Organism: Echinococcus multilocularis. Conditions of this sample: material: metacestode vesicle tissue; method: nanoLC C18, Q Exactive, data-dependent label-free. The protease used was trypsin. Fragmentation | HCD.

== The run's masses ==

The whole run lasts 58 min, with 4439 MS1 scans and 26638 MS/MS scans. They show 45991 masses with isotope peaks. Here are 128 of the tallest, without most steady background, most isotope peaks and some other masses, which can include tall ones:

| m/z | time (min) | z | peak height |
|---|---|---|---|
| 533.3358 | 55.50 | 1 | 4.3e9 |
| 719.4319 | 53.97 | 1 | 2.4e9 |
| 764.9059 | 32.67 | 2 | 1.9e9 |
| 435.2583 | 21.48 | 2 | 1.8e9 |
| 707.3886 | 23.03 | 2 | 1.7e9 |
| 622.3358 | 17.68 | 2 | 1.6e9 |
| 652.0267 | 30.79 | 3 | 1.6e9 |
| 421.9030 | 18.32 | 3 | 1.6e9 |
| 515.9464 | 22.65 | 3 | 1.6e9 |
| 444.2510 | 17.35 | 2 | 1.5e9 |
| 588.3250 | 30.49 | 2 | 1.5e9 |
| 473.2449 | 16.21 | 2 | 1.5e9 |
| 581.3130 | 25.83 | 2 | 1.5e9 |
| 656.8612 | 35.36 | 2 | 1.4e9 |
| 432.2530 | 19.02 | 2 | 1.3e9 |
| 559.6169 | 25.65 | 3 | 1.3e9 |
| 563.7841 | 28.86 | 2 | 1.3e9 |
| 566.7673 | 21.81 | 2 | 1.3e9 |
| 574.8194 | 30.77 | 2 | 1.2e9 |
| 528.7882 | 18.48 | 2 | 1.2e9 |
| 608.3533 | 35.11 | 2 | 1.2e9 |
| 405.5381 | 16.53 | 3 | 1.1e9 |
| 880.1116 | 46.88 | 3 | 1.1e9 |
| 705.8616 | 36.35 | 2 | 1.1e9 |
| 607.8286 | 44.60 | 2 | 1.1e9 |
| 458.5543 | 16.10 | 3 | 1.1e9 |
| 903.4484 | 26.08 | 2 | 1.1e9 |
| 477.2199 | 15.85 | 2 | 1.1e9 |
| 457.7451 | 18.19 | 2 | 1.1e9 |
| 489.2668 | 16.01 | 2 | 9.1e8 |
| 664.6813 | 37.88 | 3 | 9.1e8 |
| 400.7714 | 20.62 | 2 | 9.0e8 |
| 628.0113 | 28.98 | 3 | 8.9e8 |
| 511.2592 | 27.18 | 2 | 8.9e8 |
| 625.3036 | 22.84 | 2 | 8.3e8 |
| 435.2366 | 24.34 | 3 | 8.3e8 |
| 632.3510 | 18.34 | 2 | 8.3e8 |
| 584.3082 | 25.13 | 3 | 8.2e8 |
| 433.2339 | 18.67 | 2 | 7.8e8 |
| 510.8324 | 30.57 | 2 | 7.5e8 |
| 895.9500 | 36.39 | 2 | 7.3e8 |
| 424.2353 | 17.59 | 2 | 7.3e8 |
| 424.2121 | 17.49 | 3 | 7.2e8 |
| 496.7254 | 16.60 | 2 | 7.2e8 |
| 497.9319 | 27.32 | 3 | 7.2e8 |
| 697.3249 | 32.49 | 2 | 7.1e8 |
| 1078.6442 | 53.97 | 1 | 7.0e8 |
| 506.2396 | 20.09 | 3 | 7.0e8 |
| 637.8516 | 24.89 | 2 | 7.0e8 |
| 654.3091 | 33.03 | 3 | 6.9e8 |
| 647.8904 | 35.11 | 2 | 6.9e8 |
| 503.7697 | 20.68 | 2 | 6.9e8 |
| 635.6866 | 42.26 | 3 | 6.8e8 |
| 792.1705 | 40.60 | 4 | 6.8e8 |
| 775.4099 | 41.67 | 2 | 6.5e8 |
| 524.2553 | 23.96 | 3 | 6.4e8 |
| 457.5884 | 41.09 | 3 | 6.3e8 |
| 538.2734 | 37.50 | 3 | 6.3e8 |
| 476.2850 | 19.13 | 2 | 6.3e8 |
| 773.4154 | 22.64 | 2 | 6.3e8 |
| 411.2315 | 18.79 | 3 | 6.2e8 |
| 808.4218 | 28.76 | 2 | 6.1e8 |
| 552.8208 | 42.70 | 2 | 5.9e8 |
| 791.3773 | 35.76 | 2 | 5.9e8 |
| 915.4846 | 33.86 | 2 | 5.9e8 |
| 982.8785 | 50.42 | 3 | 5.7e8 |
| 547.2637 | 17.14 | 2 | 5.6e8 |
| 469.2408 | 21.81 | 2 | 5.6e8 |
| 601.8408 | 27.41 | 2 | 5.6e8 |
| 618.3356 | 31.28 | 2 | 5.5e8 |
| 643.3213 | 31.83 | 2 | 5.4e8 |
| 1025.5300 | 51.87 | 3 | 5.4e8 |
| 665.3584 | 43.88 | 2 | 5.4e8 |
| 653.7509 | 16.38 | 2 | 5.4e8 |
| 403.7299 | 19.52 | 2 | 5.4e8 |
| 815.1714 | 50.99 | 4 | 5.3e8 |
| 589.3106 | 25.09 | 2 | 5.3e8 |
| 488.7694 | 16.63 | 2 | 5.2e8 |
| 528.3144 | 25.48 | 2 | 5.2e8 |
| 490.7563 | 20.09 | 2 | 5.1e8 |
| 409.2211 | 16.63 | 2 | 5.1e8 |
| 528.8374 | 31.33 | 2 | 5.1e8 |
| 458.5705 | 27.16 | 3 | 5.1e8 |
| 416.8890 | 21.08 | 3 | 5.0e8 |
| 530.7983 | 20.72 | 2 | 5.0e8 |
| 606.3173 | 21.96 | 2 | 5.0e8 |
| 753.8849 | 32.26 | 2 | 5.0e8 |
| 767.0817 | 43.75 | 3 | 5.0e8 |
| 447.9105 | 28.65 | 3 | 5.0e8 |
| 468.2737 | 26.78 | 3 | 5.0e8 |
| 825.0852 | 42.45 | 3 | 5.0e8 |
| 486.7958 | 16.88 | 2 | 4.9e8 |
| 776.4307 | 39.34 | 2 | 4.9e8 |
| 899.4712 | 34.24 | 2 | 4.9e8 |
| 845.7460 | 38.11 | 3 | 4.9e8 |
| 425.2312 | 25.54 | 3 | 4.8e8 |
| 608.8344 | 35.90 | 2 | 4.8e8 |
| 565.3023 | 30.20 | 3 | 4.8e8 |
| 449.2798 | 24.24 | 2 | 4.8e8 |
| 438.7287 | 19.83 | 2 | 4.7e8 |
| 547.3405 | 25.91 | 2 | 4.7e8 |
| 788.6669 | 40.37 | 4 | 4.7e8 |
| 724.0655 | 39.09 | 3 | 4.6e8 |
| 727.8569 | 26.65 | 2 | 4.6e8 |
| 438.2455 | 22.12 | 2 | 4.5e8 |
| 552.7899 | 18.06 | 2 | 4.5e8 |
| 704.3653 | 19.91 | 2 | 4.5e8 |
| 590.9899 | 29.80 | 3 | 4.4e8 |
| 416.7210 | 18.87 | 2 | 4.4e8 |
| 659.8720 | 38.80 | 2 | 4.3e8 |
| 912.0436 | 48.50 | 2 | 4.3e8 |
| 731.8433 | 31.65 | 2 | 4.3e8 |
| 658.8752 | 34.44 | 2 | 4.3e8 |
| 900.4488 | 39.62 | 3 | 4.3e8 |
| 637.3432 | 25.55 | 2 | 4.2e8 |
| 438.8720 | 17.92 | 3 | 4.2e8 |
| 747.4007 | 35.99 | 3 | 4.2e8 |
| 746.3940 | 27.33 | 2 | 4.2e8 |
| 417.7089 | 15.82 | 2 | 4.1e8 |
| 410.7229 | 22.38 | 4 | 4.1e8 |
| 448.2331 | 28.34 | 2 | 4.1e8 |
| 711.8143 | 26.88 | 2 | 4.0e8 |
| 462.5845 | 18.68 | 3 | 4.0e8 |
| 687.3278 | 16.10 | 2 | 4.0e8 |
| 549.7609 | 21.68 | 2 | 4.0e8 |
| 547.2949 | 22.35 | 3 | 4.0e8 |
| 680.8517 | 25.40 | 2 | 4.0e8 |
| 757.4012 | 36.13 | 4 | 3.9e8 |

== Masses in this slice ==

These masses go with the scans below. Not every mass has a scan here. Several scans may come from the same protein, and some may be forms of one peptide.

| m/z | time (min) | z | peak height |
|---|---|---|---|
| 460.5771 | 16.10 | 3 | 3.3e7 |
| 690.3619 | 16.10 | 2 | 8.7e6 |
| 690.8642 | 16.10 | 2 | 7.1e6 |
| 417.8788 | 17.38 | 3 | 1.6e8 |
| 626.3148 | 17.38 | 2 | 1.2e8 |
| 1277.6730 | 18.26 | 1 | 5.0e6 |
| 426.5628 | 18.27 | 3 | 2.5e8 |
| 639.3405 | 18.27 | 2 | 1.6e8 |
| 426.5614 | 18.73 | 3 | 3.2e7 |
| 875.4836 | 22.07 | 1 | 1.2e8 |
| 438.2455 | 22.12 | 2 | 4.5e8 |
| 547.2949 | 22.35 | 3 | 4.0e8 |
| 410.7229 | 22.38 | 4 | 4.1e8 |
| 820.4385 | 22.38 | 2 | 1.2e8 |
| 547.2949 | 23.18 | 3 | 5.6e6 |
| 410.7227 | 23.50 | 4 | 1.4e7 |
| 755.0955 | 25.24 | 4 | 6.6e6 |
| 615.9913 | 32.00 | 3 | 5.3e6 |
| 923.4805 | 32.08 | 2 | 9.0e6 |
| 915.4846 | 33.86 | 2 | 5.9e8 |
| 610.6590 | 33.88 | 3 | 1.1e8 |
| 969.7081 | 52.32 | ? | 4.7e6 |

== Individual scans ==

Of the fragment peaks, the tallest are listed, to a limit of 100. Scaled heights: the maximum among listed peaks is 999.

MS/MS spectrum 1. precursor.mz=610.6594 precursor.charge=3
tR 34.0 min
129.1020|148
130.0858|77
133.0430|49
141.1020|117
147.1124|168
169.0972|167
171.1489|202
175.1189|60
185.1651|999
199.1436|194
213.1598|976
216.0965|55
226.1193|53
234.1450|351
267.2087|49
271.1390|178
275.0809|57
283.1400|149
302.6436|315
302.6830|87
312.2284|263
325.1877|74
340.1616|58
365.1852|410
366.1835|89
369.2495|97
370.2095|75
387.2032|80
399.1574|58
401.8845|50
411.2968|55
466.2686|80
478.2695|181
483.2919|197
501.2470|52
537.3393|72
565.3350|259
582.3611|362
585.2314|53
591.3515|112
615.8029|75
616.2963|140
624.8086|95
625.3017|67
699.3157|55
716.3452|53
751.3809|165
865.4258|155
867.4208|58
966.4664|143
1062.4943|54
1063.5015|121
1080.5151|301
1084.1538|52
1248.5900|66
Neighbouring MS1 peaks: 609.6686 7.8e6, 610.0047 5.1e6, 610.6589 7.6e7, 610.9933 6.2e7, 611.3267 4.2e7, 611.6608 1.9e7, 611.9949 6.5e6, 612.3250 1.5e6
Candidates:
1. VLVVGNPANTNC[+57.0215]LIMSK (0.99)
Source protein: Malate dehydrogenase, cytoplasmic (EmuJ_000417100, A0A068Y451)
Fragment annotation: 147.1124 y(1), 234.1450 y(2), 365.1852 y(3), 478.2695 y(4), 591.3515 y(5), 751.3809 y(6), 865.4258 y(7), 966.4664 y(8), 1080.5151 y(9), 624.8086 y(11)++, 213.1598 b(2), 312.2284 b(3), 411.2968 b(4), 582.3611 b(6), 129.1020 y(1)-H2O, 130.0858 y(1)-NH3, 615.8029 y(11)-H2O++, 616.2963 y(11)-NH3++, 565.3350 b(6)-NH3, 185.1651 a(2), 141.1020 internal-PA-CO, 169.0972 internal-PA, 171.1489 internal-VV-CO, 199.1436 internal-VV, 216.0965 internal-NT, 271.1390 internal-VGN, 275.0809 internal-NC[+57.0215], 283.1400 internal-NPA, 340.1616 internal-GNPA, 369.2495 internal-LVVG, 370.2095 internal-VVGN, 387.2032 internal-C[+57.0215]LI, 501.2470 internal-NC[+57.0215]LI, 133.0430 imm C(cam)

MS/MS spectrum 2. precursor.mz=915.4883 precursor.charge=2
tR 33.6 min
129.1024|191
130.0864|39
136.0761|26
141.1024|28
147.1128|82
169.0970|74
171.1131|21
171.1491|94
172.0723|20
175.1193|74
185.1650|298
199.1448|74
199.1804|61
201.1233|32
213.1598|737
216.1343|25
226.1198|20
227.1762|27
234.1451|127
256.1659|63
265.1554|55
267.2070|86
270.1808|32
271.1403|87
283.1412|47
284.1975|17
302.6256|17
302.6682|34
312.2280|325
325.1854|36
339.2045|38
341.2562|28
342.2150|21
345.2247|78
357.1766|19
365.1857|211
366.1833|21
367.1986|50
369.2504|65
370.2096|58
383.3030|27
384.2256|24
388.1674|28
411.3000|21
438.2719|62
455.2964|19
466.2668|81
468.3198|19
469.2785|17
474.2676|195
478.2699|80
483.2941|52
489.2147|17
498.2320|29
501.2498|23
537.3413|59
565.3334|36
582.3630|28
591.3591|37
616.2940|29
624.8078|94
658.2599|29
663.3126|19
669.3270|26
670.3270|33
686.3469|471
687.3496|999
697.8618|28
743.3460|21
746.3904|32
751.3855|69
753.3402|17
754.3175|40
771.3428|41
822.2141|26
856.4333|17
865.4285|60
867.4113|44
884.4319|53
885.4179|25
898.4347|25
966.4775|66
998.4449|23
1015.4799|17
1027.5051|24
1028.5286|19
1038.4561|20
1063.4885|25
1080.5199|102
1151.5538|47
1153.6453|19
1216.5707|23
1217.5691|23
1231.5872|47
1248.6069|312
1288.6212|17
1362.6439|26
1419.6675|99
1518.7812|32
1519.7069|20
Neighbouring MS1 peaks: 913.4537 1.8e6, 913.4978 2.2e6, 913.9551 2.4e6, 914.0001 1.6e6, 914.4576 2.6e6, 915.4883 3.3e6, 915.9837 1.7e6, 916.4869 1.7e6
Same neutral mass as scan 1, in a different charge state and at about the same time. The peaks in common include that scan's y(3), y(4), y(5), y(6), y(7), y(8), y(9) and y(11)++.
Candidates:
1. VLVVGNPANTNC[+57.0215]LIMSK (0.99)
Source protein: Malate dehydrogenase, cytoplasmic (EmuJ_000417100, A0A068Y451)
Fragment annotation: 147.1128 y(1), 234.1451 y(2), 365.1857 y(3), 478.2699 y(4), 591.3591 y(5), 751.3855 y(6), 865.4285 y(7), 966.4775 y(8), 1080.5199 y(9), 1151.5538 y(10), 1248.6069 y(11), 624.8078 y(11)++, 1362.6439 y(12), 1419.6675 y(13), 213.1598 b(2), 312.2280 b(3), 411.3000 b(4), 468.3198 b(5), 582.3630 b(6), 129.1024 y(1)-H2O, 130.0864 y(1)-NH3, 216.1343 y(2)-H2O, 1063.4885 y(9)-NH3, 1231.5872 y(11)-NH3, 616.2940 y(11)-NH3++, 565.3334 b(6)-NH3, 185.1650 a(2), 383.3030 a(4), 141.1024 internal-PA-CO, 169.0970 internal-PA, 171.1491 internal-VV-CO, 172.0723 internal-GN, 199.1448 internal-VV, 199.1804 internal-LI-CO, 227.1762 internal-LI, 256.1659 internal-VVG, 271.1403 internal-VGN, 283.1412 internal-NPA, 369.2504 internal-LVVG, 370.2096 internal-VVGN, 388.1674 internal-NC[+57.0215]L, 489.2147 internal-TNC[+57.0215]L, 498.2320 internal-PANTN, 501.2498 internal-NC[+57.0215]LI, 658.2599 internal-PANTNC[+57.0215]

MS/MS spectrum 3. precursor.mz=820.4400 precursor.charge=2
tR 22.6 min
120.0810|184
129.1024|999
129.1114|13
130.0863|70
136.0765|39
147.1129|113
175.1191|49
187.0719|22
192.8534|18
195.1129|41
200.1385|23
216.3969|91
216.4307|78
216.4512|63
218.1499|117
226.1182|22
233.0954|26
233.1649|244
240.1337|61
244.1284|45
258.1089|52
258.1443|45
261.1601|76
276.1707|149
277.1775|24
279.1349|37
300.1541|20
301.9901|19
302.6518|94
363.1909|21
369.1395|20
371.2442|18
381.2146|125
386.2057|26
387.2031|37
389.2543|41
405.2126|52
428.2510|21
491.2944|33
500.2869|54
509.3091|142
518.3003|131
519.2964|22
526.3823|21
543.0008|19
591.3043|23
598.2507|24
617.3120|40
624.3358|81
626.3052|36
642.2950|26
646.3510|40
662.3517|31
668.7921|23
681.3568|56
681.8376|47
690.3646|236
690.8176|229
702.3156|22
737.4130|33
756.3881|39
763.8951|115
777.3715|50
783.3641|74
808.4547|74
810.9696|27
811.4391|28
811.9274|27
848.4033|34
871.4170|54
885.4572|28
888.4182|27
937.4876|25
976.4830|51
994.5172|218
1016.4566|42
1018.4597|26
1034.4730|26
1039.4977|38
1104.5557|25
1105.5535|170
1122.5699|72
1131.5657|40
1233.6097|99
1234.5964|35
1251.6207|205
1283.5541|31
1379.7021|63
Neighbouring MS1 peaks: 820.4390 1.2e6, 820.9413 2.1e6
Candidates:
1. IFKEQGEALDKYAK (0.99)
Source protein: Malate dehydrogenase, cytoplasmic (EmuJ_000417100, A0A068Y451)
Fragment annotation: 147.1129 y(1), 218.1499 y(2), 381.2146 y(3), 509.3091 y(4), 624.3358 y(5), 737.4130 y(6), 808.4547 y(7), 937.4876 y(8), 994.5172 y(9), 1122.5699 y(10), 1251.6207 y(11), 626.3052 y(11)++, 1379.7021 y(12), 690.3646 y(12)++, 763.8951 y(13)++, 261.1601 b(2), 389.2543 b(3), 518.3003 b(4), 646.3510 b(5), 1131.5657 b(10), 129.1024 y(1)-H2O, 130.0863 y(1)-NH3, 200.1385 y(2)-H2O, 491.2944 y(4)-H2O, 1104.5557 y(10)-H2O, 1105.5535 y(10)-NH3, 1233.6097 y(11)-H2O, 1234.5964 y(11)-NH3, 617.3120 y(11)-H2O++, 681.3568 y(12)-H2O++, 681.8376 y(12)-NH3++, 371.2442 b(3)-H2O, 500.2869 b(4)-H2O, 885.4572 b(8)-H2O, 233.1649 a(2), 811.4391 parent-H2O++, 811.9274 parent-NH3++, 187.0719 internal-GE, 240.1337 internal-KE-H2O, 244.1284 internal-DK, 258.1089 internal-EQ, 258.1443 internal-KE, 276.1707 internal-FK, 300.1541 internal-ALD, 386.2057 internal-KEQ, 387.2031 internal-FKE-H2O, 405.2126 internal-FKE, 428.2510 internal-ALDK, 120.0810 imm F, 136.0765 imm Y

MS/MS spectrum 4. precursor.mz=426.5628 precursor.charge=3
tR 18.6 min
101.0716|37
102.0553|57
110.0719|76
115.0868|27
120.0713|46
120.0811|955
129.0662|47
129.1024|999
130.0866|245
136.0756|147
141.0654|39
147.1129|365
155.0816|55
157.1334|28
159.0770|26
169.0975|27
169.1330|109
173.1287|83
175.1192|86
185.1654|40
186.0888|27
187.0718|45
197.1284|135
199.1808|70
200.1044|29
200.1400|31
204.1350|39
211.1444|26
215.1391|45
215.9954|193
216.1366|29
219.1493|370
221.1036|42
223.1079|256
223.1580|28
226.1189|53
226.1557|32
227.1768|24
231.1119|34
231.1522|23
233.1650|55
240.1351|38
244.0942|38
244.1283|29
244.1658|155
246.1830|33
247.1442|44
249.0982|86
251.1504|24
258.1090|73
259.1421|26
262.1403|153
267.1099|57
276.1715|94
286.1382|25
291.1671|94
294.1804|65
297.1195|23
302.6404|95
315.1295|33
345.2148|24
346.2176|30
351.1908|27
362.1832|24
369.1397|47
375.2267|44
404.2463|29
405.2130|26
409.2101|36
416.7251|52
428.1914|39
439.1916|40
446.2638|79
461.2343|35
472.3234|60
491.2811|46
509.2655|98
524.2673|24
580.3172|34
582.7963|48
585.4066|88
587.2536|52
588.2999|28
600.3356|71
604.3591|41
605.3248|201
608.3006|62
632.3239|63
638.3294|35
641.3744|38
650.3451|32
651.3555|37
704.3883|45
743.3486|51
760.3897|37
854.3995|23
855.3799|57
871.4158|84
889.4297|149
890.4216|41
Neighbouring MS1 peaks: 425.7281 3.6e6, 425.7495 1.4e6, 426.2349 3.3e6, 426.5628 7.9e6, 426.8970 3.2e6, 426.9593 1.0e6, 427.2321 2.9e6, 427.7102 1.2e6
Compared with scan 3, the neutral mass is about 362.20 Da lighter. Recurring here: that scan's y(1). Moved by the same mass, divided by the ion's charge: scan 3's y(5) to 262.1403 (y(2) here), y(7) to 446.2638 (y(4) here), y(9) to 632.3239 (y(6) here), y(11) to 889.4297 (y(8) here), y(12)++ to 509.2655 (y(9)++ here).
Candidates:
1. IFKEQGEALDK (0.99)
Source protein: Malate dehydrogenase, cytoplasmic (EmuJ_000417100, A0A068Y451)
Fragment annotation: 147.1129 y(1), 262.1403 y(2), 375.2267 y(3), 446.2638 y(4), 632.3239 y(6), 760.3897 y(7), 889.4297 y(8), 509.2655 y(9)++, 582.7963 y(10)++, 129.1024 y(1)-H2O, 130.0866 y(1)-NH3, 244.1283 y(2)-H2O, 743.3486 y(7)-NH3, 871.4158 y(8)-H2O, 233.1650 a(2), 258.1090 internal-GEA, 297.1195 internal-EQG-H2O, 315.1295 internal-EQG, 405.2130 internal-FKE, 101.0716 imm Q, 102.0553 imm E, 120.0811 imm F

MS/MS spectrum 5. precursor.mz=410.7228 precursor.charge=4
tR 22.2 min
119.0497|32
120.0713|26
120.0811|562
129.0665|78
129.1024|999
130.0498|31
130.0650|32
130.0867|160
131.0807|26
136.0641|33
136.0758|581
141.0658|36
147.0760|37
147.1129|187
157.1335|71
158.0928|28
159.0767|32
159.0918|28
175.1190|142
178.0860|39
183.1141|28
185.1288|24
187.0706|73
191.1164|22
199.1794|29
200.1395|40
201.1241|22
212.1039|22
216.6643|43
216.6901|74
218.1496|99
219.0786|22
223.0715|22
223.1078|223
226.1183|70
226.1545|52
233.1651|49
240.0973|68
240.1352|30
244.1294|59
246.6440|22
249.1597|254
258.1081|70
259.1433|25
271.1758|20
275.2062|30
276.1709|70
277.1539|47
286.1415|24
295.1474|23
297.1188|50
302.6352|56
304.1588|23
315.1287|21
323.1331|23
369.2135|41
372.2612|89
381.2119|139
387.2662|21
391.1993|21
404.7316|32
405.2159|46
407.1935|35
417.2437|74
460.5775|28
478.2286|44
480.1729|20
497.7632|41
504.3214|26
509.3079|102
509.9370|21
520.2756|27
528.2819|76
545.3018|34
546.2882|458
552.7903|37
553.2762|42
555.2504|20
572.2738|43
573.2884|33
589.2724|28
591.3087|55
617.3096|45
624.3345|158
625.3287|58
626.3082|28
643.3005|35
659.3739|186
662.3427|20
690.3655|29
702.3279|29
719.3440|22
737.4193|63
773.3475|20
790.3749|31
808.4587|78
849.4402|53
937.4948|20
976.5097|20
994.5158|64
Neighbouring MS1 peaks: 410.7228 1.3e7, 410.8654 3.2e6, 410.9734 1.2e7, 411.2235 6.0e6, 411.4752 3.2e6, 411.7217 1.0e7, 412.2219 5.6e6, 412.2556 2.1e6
The same neutral mass as scan 3, in a different charge state and at about the same time. Recurring here: that scan's y(4), y(5), y(6), y(7), y(8), y(9), y(11)++ and y(12)++.
Candidates:
1. IFKEQGEALDKYAK (0.99)
Source protein: Malate dehydrogenase, cytoplasmic (EmuJ_000417100, A0A068Y451)
Fragment annotation: 147.1129 y(1), 218.1496 y(2), 381.2119 y(3), 509.3079 y(4), 624.3345 y(5), 737.4193 y(6), 369.2135 y(6)++, 808.4587 y(7), 404.7316 y(7)++, 937.4948 y(8), 994.5158 y(9), 497.7632 y(9)++, 626.3082 y(11)++, 690.3655 y(12)++, 460.5775 y(12)+++, 129.1024 y(1)-H2O, 130.0867 y(1)-NH3, 200.1395 y(2)-H2O, 201.1241 y(2)-NH3, 246.6440 y(4)-NH3++, 304.1588 y(5)-NH3++, 976.5097 y(9)-H2O, 552.7903 y(10)-H2O++, 553.2762 y(10)-NH3++, 617.3096 y(11)-H2O++, 233.1651 a(2), 240.0973 internal-GEA-H2O, 258.1081 internal-GEA, 297.1188 internal-EQG-H2O, 315.1287 internal-EQG, 405.2159 internal-FKE, 407.1935 internal-DKY, 478.2286 internal-DKYA, 520.2756 internal-LDKY, 120.0811 imm F, 136.0758 imm Y

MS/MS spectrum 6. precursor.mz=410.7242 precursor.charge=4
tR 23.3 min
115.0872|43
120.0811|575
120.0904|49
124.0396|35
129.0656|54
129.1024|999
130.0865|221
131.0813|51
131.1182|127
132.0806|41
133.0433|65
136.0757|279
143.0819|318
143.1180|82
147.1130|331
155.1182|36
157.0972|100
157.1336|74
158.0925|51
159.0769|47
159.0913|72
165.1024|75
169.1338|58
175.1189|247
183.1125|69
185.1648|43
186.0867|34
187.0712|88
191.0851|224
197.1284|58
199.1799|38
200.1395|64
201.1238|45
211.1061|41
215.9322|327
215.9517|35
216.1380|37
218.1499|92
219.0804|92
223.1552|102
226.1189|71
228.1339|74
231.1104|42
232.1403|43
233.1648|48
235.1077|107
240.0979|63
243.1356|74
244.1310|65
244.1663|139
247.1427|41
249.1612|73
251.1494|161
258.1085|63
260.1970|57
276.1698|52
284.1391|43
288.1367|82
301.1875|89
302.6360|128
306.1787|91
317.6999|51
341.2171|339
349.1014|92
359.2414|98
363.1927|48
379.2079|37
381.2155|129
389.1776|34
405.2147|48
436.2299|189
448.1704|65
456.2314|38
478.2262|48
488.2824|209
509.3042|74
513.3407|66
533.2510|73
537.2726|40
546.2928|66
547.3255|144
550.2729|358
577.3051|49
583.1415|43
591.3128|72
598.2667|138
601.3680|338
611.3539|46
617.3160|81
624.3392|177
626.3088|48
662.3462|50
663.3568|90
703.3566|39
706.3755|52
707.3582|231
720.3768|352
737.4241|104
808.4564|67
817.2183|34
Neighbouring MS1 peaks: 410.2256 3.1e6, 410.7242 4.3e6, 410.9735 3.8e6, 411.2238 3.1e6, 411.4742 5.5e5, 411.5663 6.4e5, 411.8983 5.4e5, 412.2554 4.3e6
The same neutral mass as scan 3, at another charge. Shared peaks include scan 3's y(1), y(2), y(3), y(4), y(5), y(6), y(7) and y(11)++.
Candidates:
1. IFKEQGEALDKYAK (0.99)
Source protein: Malate dehydrogenase, cytoplasmic (EmuJ_000417100, A0A068Y451)
Fragment annotation: 147.1130 y(1), 218.1499 y(2), 381.2155 y(3), 509.3042 y(4), 624.3392 y(5), 737.4241 y(6), 808.4564 y(7), 626.3088 y(11)++, 129.1024 y(1)-H2O, 130.0865 y(1)-NH3, 200.1395 y(2)-H2O, 201.1238 y(2)-NH3, 617.3160 y(11)-H2O++, 703.3566 b(12)-NH3++, 233.1648 a(2), 240.0979 internal-GEA-H2O, 258.1085 internal-GEA, 405.2147 internal-FKE, 478.2262 internal-DKYA, 120.0811 imm F, 136.0757 imm Y
Probable second peptide in the scan: VGINGFGR (2+, m/z 410.23): 157.0972 b(2), 175.1189 y(1), 232.1403 y(2), 379.2079 y(3), 436.2299 y(4), 550.2729 y(5), 663.3568 y(6), 720.3768 y(7)

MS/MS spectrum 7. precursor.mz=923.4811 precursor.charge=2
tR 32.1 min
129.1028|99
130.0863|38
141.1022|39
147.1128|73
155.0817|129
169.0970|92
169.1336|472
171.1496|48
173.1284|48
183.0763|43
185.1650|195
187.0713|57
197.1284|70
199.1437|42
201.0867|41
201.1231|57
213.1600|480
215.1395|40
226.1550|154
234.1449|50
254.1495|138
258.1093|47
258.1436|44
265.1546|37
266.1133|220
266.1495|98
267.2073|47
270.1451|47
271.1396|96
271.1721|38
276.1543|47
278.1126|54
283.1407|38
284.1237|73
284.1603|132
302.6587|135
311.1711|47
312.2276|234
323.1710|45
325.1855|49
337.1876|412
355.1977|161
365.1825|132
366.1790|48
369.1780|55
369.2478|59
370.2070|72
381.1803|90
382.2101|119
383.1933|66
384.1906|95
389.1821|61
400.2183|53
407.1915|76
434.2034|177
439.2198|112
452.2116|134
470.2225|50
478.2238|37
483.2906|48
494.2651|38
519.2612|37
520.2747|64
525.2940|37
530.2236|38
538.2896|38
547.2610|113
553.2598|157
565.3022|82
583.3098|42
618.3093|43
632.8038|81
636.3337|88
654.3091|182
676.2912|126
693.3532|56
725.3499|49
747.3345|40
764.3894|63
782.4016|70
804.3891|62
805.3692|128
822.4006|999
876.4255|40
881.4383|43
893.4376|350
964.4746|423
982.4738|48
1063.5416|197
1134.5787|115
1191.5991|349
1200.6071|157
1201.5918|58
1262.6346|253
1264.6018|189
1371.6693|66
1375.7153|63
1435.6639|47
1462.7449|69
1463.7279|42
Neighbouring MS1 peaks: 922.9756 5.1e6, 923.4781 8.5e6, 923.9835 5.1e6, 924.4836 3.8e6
Relative to scan 2, this peptide measures about 15.99 Da heavier. Shared peaks include scan 2's b(2), b(3), y(1) and y(2). Shifted by that mass, divided by the ion's charge: scan 2's y(3) to 381.1803, y(4) to 494.2651, y(8) to 982.4738, y(11) to 1264.6018, y(11)++ to 632.8038.
Candidates:
1. VLVVGNPANTNC[+57.0215]LIM[+15.9949]SK (0.98)
Source protein: Malate dehydrogenase, cytoplasmic (EmuJ_000417100, A0A068Y451)
Fragment annotation: 147.1128 y(1), 234.1449 y(2), 381.1803 y(3), 494.2651 y(4), 982.4738 y(8), 1264.6018 y(11), 632.8038 y(11)++, 1435.6639 y(13), 213.1600 b(2), 312.2276 b(3), 129.1028 y(1)-H2O, 130.0863 y(1)-NH3, 1200.6071 y(11)-CH4SO, 1371.6693 y(13)-CH4SO, 185.1650 a(2)
Probable second peptide in the scan: EGPVSLAGAVAAPATNYEK (2+, m/z 922.97): 187.0713 b(2), 276.1543 y(2), 284.1237 b(3), 383.1933 b(4), 439.2198 y(3), 470.2225 b(5), 553.2598 y(4), 583.3098 b(6), 654.3091 y(5), 725.3499 y(6), 782.4016 b(9), 822.4006 y(7), 893.4376 y(8), 964.4746 y(9), 1063.5416 y(10), 1134.5787 y(11), 1191.5991 y(12), 1262.6346 y(13), 1375.7153 y(14), 1462.7449 y(15)

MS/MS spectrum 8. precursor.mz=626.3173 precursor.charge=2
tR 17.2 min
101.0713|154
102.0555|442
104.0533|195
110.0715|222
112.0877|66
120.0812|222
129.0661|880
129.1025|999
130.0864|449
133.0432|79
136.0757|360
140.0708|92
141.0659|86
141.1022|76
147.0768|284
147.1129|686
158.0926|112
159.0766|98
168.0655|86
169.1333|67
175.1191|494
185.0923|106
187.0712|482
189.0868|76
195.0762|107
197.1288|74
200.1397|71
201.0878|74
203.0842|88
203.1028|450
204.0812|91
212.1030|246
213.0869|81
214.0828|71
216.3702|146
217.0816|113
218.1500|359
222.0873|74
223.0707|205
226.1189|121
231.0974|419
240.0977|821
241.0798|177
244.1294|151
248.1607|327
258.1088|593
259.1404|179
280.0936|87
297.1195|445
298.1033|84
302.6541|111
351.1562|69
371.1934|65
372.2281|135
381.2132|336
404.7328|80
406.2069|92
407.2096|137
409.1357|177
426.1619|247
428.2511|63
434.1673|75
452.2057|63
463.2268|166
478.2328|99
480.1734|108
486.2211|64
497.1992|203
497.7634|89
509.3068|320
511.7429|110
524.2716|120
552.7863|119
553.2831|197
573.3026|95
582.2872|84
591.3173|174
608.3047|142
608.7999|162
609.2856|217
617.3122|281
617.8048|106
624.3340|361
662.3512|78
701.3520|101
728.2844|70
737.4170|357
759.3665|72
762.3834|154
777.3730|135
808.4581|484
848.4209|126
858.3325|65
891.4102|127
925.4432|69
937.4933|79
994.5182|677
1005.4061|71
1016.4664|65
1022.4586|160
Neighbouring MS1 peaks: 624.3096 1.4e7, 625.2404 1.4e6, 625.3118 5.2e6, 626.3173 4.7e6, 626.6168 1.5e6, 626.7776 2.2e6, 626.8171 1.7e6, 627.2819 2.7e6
Relative to scan 5, this peptide measures about 388.24 Da lighter. Recurring here: scan 5's y(4), y(5), y(6), y(7), y(7)++, y(8), y(9) and y(9)++.
Candidates:
1. EQGEALDKYAK (0.99)
Source protein: Malate dehydrogenase, cytoplasmic (EmuJ_000417100, A0A068Y451)
Fragment annotation: 147.1129 y(1), 218.1500 y(2), 381.2132 y(3), 509.3068 y(4), 624.3340 y(5), 737.4170 y(6), 808.4581 y(7), 404.7328 y(7)++, 937.4933 y(8), 994.5182 y(9), 497.7634 y(9)++, 258.1088 b(2), 129.1025 y(1)-H2O, 130.0864 y(1)-NH3, 200.1397 y(2)-H2O, 552.7863 y(10)-H2O++, 553.2831 y(10)-NH3++, 240.0977 b(2)-H2O, 241.0798 b(2)-NH3, 297.1195 b(3)-H2O, 298.1033 b(3)-NH3, 426.1619 b(4)-H2O, 497.1992 b(5)-H2O, 1016.4664 b(9)-H2O, 102.0555 a(1), 617.3122 parent-H2O++, 617.8048 parent-NH3++, 159.0766 internal-GE-CO, 187.0712 internal-GE, 201.0878 internal-EA, 244.1294 internal-DK, 371.1934 internal-GEAL, 428.2511 internal-ALDK, 478.2328 internal-DKYA, 101.0713 imm Q, 136.0757 imm Y

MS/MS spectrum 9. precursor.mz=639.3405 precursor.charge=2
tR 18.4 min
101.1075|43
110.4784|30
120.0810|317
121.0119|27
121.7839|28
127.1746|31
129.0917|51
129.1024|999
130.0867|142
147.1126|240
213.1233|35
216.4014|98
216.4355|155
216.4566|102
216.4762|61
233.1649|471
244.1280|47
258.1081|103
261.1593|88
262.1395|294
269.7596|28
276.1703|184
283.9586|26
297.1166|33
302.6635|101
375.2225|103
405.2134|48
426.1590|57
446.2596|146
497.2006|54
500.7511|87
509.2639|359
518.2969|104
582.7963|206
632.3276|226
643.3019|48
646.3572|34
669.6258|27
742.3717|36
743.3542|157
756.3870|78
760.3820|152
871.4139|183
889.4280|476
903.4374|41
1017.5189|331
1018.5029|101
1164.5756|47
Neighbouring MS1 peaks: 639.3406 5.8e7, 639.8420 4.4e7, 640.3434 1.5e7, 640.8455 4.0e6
The same neutral mass as scan 4, in a different charge state and at about the same time. The peaks in common include scan 4's y(2), y(3), y(4), y(6), y(7), y(8), y(9)++ and y(10)++.
Candidates:
1. IFKEQGEALDK (0.99)
Source protein: Malate dehydrogenase, cytoplasmic (EmuJ_000417100, A0A068Y451)
Fragment annotation: 147.1126 y(1), 262.1395 y(2), 375.2225 y(3), 446.2596 y(4), 632.3276 y(6), 760.3820 y(7), 889.4280 y(8), 1017.5189 y(9), 509.2639 y(9)++, 582.7963 y(10)++, 261.1593 b(2), 518.2969 b(4), 646.3572 b(5), 129.1024 y(1)-H2O, 130.0867 y(1)-NH3, 244.1280 y(2)-H2O, 742.3717 y(7)-H2O, 743.3542 y(7)-NH3, 871.4139 y(8)-H2O, 500.7511 y(9)-NH3++, 233.1649 a(2), 258.1081 internal-EQ, 276.1703 internal-FK, 405.2134 internal-FKE, 101.1075 imm K, 120.0810 imm F

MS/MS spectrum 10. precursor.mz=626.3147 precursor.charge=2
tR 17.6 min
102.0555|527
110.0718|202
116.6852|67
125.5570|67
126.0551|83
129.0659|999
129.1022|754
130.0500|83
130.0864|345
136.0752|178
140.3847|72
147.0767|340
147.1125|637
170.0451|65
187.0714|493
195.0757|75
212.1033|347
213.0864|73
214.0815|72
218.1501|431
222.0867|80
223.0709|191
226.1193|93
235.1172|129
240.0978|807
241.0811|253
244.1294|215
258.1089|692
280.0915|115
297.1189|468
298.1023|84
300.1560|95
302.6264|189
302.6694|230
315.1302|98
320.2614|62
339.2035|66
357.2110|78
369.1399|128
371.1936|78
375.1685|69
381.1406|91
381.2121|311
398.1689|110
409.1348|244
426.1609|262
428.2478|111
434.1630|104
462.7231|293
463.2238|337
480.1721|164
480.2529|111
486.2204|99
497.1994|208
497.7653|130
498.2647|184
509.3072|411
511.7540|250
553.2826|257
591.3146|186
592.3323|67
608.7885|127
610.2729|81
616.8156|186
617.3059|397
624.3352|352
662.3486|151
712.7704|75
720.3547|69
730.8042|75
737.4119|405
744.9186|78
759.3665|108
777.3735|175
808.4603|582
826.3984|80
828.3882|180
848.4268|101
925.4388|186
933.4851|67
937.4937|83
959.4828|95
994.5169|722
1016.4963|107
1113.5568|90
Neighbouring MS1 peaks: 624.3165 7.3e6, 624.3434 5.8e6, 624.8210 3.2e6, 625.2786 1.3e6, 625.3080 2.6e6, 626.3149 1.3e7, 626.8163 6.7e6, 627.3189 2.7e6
The same precursor as scan 8 and at about the same time. Shared peaks include scan 8's y(3), y(4), y(5), y(6), y(7), y(8), y(9) and y(9)++.
Candidates:
1. EQGEALDKYAK (0.99)
Source protein: Malate dehydrogenase, cytoplasmic (EmuJ_000417100, A0A068Y451)
Fragment annotation: 147.1125 y(1), 218.1501 y(2), 381.2121 y(3), 509.3072 y(4), 624.3352 y(5), 737.4119 y(6), 808.4603 y(7), 937.4937 y(8), 994.5169 y(9), 497.7653 y(9)++, 258.1089 b(2), 315.1302 b(3), 129.1022 y(1)-H2O, 130.0864 y(1)-NH3, 553.2826 y(10)-NH3++, 240.0978 b(2)-H2O, 241.0811 b(2)-NH3, 297.1189 b(3)-H2O, 298.1023 b(3)-NH3, 426.1609 b(4)-H2O, 497.1994 b(5)-H2O, 610.2729 b(6)-H2O, 102.0555 a(1), 617.3059 parent-H2O++, 187.0714 internal-GE, 244.1294 internal-DK, 300.1560 internal-ALD, 357.2110 internal-LDK, 371.1936 internal-GEAL, 428.2478 internal-ALDK, 136.0752 imm Y

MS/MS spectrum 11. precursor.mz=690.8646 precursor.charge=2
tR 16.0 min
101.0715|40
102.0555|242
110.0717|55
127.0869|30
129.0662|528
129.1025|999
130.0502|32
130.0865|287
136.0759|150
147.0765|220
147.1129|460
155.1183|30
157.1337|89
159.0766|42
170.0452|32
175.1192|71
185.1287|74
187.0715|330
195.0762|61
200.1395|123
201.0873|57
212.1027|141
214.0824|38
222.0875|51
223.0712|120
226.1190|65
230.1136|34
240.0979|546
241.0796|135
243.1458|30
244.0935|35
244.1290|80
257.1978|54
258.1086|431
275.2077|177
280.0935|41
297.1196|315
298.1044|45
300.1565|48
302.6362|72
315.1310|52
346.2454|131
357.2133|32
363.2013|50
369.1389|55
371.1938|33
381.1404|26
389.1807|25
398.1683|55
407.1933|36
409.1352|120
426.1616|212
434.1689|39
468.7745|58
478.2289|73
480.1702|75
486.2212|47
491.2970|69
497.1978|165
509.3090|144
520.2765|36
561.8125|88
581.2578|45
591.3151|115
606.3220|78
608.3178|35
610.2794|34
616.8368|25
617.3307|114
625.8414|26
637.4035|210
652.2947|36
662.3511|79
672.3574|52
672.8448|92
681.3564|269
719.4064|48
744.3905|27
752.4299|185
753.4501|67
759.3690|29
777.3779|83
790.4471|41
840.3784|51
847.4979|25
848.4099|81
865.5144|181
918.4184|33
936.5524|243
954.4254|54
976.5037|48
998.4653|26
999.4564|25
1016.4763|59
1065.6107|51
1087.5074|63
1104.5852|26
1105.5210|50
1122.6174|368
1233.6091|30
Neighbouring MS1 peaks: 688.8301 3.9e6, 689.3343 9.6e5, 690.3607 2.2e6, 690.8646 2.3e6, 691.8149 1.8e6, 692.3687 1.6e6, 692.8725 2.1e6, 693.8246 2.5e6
Candidates:
1. EQGEALDKYAKK via the M+1 peak (0.99)
Source protein: Malate dehydrogenase, cytoplasmic (EmuJ_000417100, A0A068Y451)
Fragment annotation: 147.1129 y(1), 275.2077 y(2), 346.2454 y(3), 509.3090 y(4), 637.4035 y(5), 752.4299 y(6), 865.5144 y(7), 936.5524 y(8), 1122.6174 y(10), 561.8125 y(10)++, 625.8414 y(11)++, 258.1086 b(2), 315.1310 b(3), 1105.5210 b(10), 1233.6091 b(11), 129.1025 y(1)-H2O, 130.0865 y(1)-NH3, 257.1978 y(2)-H2O, 491.2970 y(4)-H2O, 847.4979 y(7)-H2O, 616.8368 y(11)-H2O++, 617.3307 y(11)-NH3++, 240.0979 b(2)-H2O, 241.0796 b(2)-NH3, 297.1196 b(3)-H2O, 298.1044 b(3)-NH3, 426.1616 b(4)-H2O, 497.1978 b(5)-H2O, 610.2794 b(6)-H2O, 1016.4763 b(9)-H2O, 1087.5074 b(10)-H2O, 102.0555 a(1), 230.1136 a(2), 681.3564 parent-H2O++, 157.1337 internal-AL-CO, 159.0766 internal-GE-CO, 185.1287 internal-AL, 187.0715 internal-GE, 200.1395 internal-AK, 201.0873 internal-EA, 244.1290 internal-DK, 300.1565 internal-ALD, 357.2133 internal-LDK, 363.2013 internal-KYA, 371.1938 internal-GEAL, 407.1933 internal-DKY, 478.2289 internal-DKYA, 520.2765 internal-LDKY, 101.0715 imm Q, 136.0759 imm Y

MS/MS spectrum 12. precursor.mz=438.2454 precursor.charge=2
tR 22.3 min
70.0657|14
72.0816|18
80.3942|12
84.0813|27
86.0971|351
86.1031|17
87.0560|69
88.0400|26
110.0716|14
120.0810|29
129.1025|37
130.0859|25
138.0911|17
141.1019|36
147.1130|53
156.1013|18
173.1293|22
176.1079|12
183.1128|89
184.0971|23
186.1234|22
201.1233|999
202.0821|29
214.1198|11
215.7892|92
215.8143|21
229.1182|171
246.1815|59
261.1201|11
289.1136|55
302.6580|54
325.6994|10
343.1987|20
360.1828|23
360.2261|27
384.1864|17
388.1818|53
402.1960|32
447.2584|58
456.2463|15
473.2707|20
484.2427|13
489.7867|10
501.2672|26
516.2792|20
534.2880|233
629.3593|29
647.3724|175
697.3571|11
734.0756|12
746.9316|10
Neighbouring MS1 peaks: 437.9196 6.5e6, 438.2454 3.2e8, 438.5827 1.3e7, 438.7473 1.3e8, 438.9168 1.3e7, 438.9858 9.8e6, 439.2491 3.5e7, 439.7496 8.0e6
Candidates:
1. DLLSSNVK (0.99)
Source protein: Malate dehydrogenase, cytoplasmic (EmuJ_000417100, A0A068Y451)
Fragment annotation: 147.1130 y(1), 246.1815 y(2), 360.2261 y(3), 447.2584 y(4), 534.2880 y(5), 647.3724 y(6), 229.1182 b(2), 129.1025 y(1)-H2O, 130.0859 y(1)-NH3, 343.1987 y(3)-NH3, 516.2792 y(5)-H2O, 629.3593 y(6)-H2O, 88.0400 a(1), 201.1233 a(2), 186.1234 internal-NV-CO, 202.0821 internal-SN, 214.1198 internal-NV, 289.1136 internal-SSN, 388.1818 internal-SSNV, 402.1960 internal-LSSN, 72.0816 imm V, 84.0813 imm K-NH3, 86.0971 imm L/I, 87.0560 imm N

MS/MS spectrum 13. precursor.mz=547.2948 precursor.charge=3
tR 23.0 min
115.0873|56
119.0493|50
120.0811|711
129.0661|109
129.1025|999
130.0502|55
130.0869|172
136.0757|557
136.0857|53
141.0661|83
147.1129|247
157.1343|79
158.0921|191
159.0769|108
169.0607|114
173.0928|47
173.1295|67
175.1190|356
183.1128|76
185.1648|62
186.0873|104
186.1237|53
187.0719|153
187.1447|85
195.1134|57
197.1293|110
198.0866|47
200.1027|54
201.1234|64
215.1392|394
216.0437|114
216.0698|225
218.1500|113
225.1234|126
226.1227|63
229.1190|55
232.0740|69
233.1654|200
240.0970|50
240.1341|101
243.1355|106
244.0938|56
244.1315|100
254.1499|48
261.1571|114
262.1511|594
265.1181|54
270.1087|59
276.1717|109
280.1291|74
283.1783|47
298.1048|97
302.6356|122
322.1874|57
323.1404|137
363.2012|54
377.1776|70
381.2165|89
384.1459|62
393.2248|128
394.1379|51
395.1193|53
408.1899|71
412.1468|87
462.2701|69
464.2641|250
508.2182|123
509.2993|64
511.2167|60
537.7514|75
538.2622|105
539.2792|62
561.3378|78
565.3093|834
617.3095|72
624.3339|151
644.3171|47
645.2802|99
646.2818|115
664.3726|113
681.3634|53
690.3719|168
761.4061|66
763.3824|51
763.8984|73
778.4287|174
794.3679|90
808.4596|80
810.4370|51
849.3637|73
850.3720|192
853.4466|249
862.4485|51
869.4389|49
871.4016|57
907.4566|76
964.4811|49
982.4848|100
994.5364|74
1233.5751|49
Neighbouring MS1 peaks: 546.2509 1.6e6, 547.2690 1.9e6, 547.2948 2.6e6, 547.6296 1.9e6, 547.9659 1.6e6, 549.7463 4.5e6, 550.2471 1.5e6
Same neutral mass as scan 5, at another charge. The peaks in common include scan 5's y(1), y(2), y(3), y(4), y(5), y(7), y(9) and y(12)++.
Candidates:
1. IFKEQGEALDKYAK (0.99)
Source protein: Malate dehydrogenase, cytoplasmic (EmuJ_000417100, A0A068Y451)
Fragment annotation: 147.1129 y(1), 218.1500 y(2), 381.2165 y(3), 509.2993 y(4), 624.3339 y(5), 808.4596 y(7), 994.5364 y(9), 690.3719 y(12)++, 763.8984 y(13)++, 261.1571 b(2), 129.1025 y(1)-H2O, 130.0869 y(1)-NH3, 201.1234 y(2)-NH3, 363.2012 y(3)-H2O, 617.3095 y(11)-H2O++, 681.3634 y(12)-H2O++, 186.1237 b(3)-H2O++, 233.1654 a(2), 120.0811 imm F, 136.0757 imm Y

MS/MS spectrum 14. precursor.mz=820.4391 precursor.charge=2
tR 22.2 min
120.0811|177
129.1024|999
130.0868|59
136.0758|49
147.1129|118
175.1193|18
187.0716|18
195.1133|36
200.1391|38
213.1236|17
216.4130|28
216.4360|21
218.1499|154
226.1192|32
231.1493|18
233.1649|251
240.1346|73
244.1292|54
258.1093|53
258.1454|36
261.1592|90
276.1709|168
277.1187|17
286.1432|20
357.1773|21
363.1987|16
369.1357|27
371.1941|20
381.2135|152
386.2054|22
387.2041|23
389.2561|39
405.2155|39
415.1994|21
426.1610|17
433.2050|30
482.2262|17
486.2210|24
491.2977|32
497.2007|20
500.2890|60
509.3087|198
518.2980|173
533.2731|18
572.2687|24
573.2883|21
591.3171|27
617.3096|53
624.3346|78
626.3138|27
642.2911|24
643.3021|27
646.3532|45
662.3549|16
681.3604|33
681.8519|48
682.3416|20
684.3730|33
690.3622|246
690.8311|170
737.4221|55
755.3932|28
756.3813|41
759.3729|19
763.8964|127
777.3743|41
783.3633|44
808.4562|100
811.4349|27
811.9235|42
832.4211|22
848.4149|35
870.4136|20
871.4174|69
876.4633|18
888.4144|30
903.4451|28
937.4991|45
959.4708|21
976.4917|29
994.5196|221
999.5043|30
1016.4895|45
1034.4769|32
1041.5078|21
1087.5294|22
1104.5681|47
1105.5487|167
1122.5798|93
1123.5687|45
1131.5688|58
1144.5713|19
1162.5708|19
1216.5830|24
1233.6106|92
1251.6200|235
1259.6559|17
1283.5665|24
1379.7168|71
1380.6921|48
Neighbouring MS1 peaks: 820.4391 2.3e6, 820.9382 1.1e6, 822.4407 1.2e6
Same neutral mass as scan 13, at another charge. Recurring here: that scan's y(2), y(3), y(4), y(5), y(7), y(9), y(12)++ and y(13)++.
Candidates:
1. IFKEQGEALDKYAK (0.99)
Source protein: Malate dehydrogenase, cytoplasmic (EmuJ_000417100, A0A068Y451)
Fragment annotation: 147.1129 y(1), 218.1499 y(2), 381.2135 y(3), 509.3087 y(4), 624.3346 y(5), 737.4221 y(6), 808.4562 y(7), 937.4991 y(8), 994.5196 y(9), 1122.5798 y(10), 1251.6200 y(11), 626.3138 y(11)++, 1379.7168 y(12), 690.3622 y(12)++, 763.8964 y(13)++, 261.1592 b(2), 389.2561 b(3), 518.2980 b(4), 646.3532 b(5), 832.4211 b(7), 1131.5688 b(10), 1259.6559 b(11), 129.1024 y(1)-H2O, 130.0868 y(1)-NH3, 200.1391 y(2)-H2O, 491.2977 y(4)-H2O, 1104.5681 y(10)-H2O, 1105.5487 y(10)-NH3, 1233.6106 y(11)-H2O, 617.3096 y(11)-H2O++, 681.3604 y(12)-H2O++, 681.8519 y(12)-NH3++, 500.2890 b(4)-H2O, 233.1649 a(2), 811.4349 parent-H2O++, 811.9235 parent-NH3++, 187.0716 internal-GE, 240.1346 internal-KE-H2O, 244.1292 internal-DK, 258.1093 internal-EQ, 258.1454 internal-KE, 276.1709 internal-FK, 371.1941 internal-GEAL, 386.2054 internal-KEQ, 387.2041 internal-FKE-H2O, 405.2155 internal-FKE, 533.2731 internal-FKEQ, 120.0811 imm F, 136.0758 imm Y

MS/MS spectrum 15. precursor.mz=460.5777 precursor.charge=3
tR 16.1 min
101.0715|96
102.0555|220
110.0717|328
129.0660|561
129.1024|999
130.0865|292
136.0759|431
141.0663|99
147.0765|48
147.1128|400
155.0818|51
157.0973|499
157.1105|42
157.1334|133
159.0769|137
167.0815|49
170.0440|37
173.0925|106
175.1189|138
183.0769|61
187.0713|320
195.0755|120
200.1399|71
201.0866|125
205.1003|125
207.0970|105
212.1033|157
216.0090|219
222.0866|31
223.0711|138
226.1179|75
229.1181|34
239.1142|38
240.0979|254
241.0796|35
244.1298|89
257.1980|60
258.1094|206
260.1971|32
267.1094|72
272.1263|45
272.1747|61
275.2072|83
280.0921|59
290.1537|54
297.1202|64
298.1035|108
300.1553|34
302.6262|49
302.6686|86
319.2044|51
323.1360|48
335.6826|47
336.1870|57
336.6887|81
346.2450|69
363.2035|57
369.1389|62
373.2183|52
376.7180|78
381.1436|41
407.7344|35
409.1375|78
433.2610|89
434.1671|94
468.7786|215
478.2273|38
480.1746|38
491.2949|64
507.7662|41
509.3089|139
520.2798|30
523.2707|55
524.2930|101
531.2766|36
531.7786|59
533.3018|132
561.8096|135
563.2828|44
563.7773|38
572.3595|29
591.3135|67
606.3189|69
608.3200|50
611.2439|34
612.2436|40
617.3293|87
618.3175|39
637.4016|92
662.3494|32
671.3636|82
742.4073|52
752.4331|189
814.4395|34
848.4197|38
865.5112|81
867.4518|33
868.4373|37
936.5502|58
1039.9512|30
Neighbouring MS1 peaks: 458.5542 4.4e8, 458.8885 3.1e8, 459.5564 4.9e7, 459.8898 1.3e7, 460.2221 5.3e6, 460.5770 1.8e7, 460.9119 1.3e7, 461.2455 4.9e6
Relative to scan 8, the neutral mass is about 128.09 Da heavier. The peaks in common include scan 8's b(2) and y(1). Shifted by that mass: scan 8's y(2) to 346.2450 (y(3) here), y(3) to 509.3089 (y(4) here), y(4) to 637.4016 (y(5) here), y(5) to 752.4331 (y(6) here), y(6) to 865.5112 (y(7) here).
Candidates:
1. EQGEALDKYAKK (0.99)
Source protein: Malate dehydrogenase, cytoplasmic (EmuJ_000417100, A0A068Y451)
Fragment annotation: 147.1128 y(1), 275.2072 y(2), 346.2450 y(3), 509.3089 y(4), 637.4016 y(5), 319.2044 y(5)++, 752.4331 y(6), 376.7180 y(6)++, 865.5112 y(7), 433.2610 y(7)++, 936.5502 y(8), 468.7786 y(8)++, 533.3018 y(9)++, 561.8096 y(10)++, 258.1094 b(2), 129.1024 y(1)-H2O, 130.0865 y(1)-NH3, 257.1980 y(2)-H2O, 491.2949 y(4)-H2O, 524.2930 y(9)-H2O++, 617.3293 y(11)-NH3++, 240.0979 b(2)-H2O, 241.0796 b(2)-NH3, 297.1202 b(3)-H2O, 298.1035 b(3)-NH3, 102.0555 a(1), 300.1553 internal-ALD, 363.2035 internal-KYA, 478.2273 internal-DKYA, 520.2798 internal-LDKY, 101.0715 imm Q, 136.0759 imm Y

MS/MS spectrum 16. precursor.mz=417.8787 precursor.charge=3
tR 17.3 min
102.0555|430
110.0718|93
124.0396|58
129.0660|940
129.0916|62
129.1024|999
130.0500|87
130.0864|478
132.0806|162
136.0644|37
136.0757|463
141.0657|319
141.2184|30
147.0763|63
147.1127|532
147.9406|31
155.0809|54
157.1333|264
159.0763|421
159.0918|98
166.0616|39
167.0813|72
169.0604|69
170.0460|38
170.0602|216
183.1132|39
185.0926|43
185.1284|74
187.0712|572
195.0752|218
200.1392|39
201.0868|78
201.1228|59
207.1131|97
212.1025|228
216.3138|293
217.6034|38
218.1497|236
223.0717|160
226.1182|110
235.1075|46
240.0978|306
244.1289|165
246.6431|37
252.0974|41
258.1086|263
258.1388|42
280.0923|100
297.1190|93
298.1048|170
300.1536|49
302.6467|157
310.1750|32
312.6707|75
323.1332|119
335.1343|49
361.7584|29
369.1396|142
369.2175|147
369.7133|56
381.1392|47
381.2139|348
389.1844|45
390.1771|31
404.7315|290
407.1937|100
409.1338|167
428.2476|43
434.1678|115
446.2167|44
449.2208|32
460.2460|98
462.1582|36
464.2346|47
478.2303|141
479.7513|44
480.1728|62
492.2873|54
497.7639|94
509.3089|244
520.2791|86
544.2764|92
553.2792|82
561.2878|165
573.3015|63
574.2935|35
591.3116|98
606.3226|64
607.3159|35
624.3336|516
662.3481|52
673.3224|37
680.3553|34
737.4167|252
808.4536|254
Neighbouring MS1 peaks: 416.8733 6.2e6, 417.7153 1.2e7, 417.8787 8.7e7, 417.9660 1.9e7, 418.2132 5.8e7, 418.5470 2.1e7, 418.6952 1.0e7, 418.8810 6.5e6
Same neutral mass as scan 10, in a different charge state and at about the same time. Shared peaks include scan 10's y(1), y(2), y(3), y(4), y(5), y(6), y(7) and y(9)++.
Candidates:
1. EQGEALDKYAK (0.99)
Source protein: Malate dehydrogenase, cytoplasmic (EmuJ_000417100, A0A068Y451)
Fragment annotation: 147.1127 y(1), 218.1497 y(2), 381.2139 y(3), 509.3089 y(4), 624.3336 y(5), 312.6707 y(5)++, 737.4167 y(6), 369.2175 y(6)++, 808.4536 y(7), 404.7315 y(7)++, 497.7639 y(9)++, 258.1086 b(2), 129.1024 y(1)-H2O, 130.0864 y(1)-NH3, 200.1392 y(2)-H2O, 201.1228 y(2)-NH3, 246.6431 y(4)-NH3++, 606.3226 y(5)-H2O, 460.2460 y(8)-H2O++, 553.2792 y(10)-NH3++, 240.0978 b(2)-H2O, 297.1190 b(3)-H2O, 298.1048 b(3)-NH3, 102.0555 a(1), 300.1536 internal-ALD, 407.1937 internal-DKY, 428.2476 internal-ALDK, 478.2303 internal-DKYA, 520.2791 internal-LDKY, 136.0757 imm Y

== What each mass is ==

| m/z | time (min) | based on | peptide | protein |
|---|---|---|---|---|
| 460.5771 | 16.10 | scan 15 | EQGEALDKYAKK | Malate dehydrogenase, cytoplasmic (A0A068Y451) |
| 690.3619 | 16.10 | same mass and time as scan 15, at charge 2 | EQGEALDKYAKK | Malate dehydrogenase, cytoplasmic (A0A068Y451) |
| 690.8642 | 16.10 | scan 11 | EQGEALDKYAKK via the M+1 peak | Malate dehydrogenase, cytoplasmic (A0A068Y451) |
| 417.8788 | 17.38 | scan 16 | EQGEALDKYAK | Malate dehydrogenase, cytoplasmic (A0A068Y451) |
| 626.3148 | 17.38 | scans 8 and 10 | EQGEALDKYAK | Malate dehydrogenase, cytoplasmic (A0A068Y451) |
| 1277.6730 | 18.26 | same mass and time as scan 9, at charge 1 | IFKEQGEALDK | Malate dehydrogenase, cytoplasmic (A0A068Y451) |
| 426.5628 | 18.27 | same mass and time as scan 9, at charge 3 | IFKEQGEALDK | Malate dehydrogenase, cytoplasmic (A0A068Y451) |
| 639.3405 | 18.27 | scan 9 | IFKEQGEALDK | Malate dehydrogenase, cytoplasmic (A0A068Y451) |
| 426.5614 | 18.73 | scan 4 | IFKEQGEALDK | Malate dehydrogenase, cytoplasmic (A0A068Y451) |
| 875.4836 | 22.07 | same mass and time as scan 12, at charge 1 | DLLSSNVK | Malate dehydrogenase, cytoplasmic (A0A068Y451) |
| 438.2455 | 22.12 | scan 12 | DLLSSNVK | Malate dehydrogenase, cytoplasmic (A0A068Y451) |
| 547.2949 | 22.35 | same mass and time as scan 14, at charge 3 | IFKEQGEALDKYAK | Malate dehydrogenase, cytoplasmic (A0A068Y451) |
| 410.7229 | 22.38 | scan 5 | IFKEQGEALDKYAK | Malate dehydrogenase, cytoplasmic (A0A068Y451) |
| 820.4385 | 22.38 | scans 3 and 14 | IFKEQGEALDKYAK | Malate dehydrogenase, cytoplasmic (A0A068Y451) |
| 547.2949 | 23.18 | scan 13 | IFKEQGEALDKYAK | Malate dehydrogenase, cytoplasmic (A0A068Y451) |
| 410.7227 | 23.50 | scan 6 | IFKEQGEALDKYAK | Malate dehydrogenase, cytoplasmic (A0A068Y451) |
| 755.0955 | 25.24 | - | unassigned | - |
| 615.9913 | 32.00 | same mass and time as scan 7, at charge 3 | VLVVGNPANTNC[+57.0215]LIM[+15.9949]SK | Malate dehydrogenase, cytoplasmic (A0A068Y451) |
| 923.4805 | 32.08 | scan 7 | VLVVGNPANTNC[+57.0215]LIM[+15.9949]SK | Malate dehydrogenase, cytoplasmic (A0A068Y451) |
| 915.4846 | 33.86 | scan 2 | VLVVGNPANTNC[+57.0215]LIMSK | Malate dehydrogenase, cytoplasmic (A0A068Y451) |
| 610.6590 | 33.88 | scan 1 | VLVVGNPANTNC[+57.0215]LIMSK | Malate dehydrogenase, cytoplasmic (A0A068Y451) |
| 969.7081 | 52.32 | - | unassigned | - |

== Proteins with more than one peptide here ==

- Scans 1, 2, 3, 4, 5, 6, 7, 8, 9, 10, 11, 12, 13, 14, 15 and 16: 6 peptides of Malate dehydrogenase, cytoplasmic (EmuJ_000417100, A0A068Y451). These scans cover residues 100-122 and 126-142 of its 332 residues.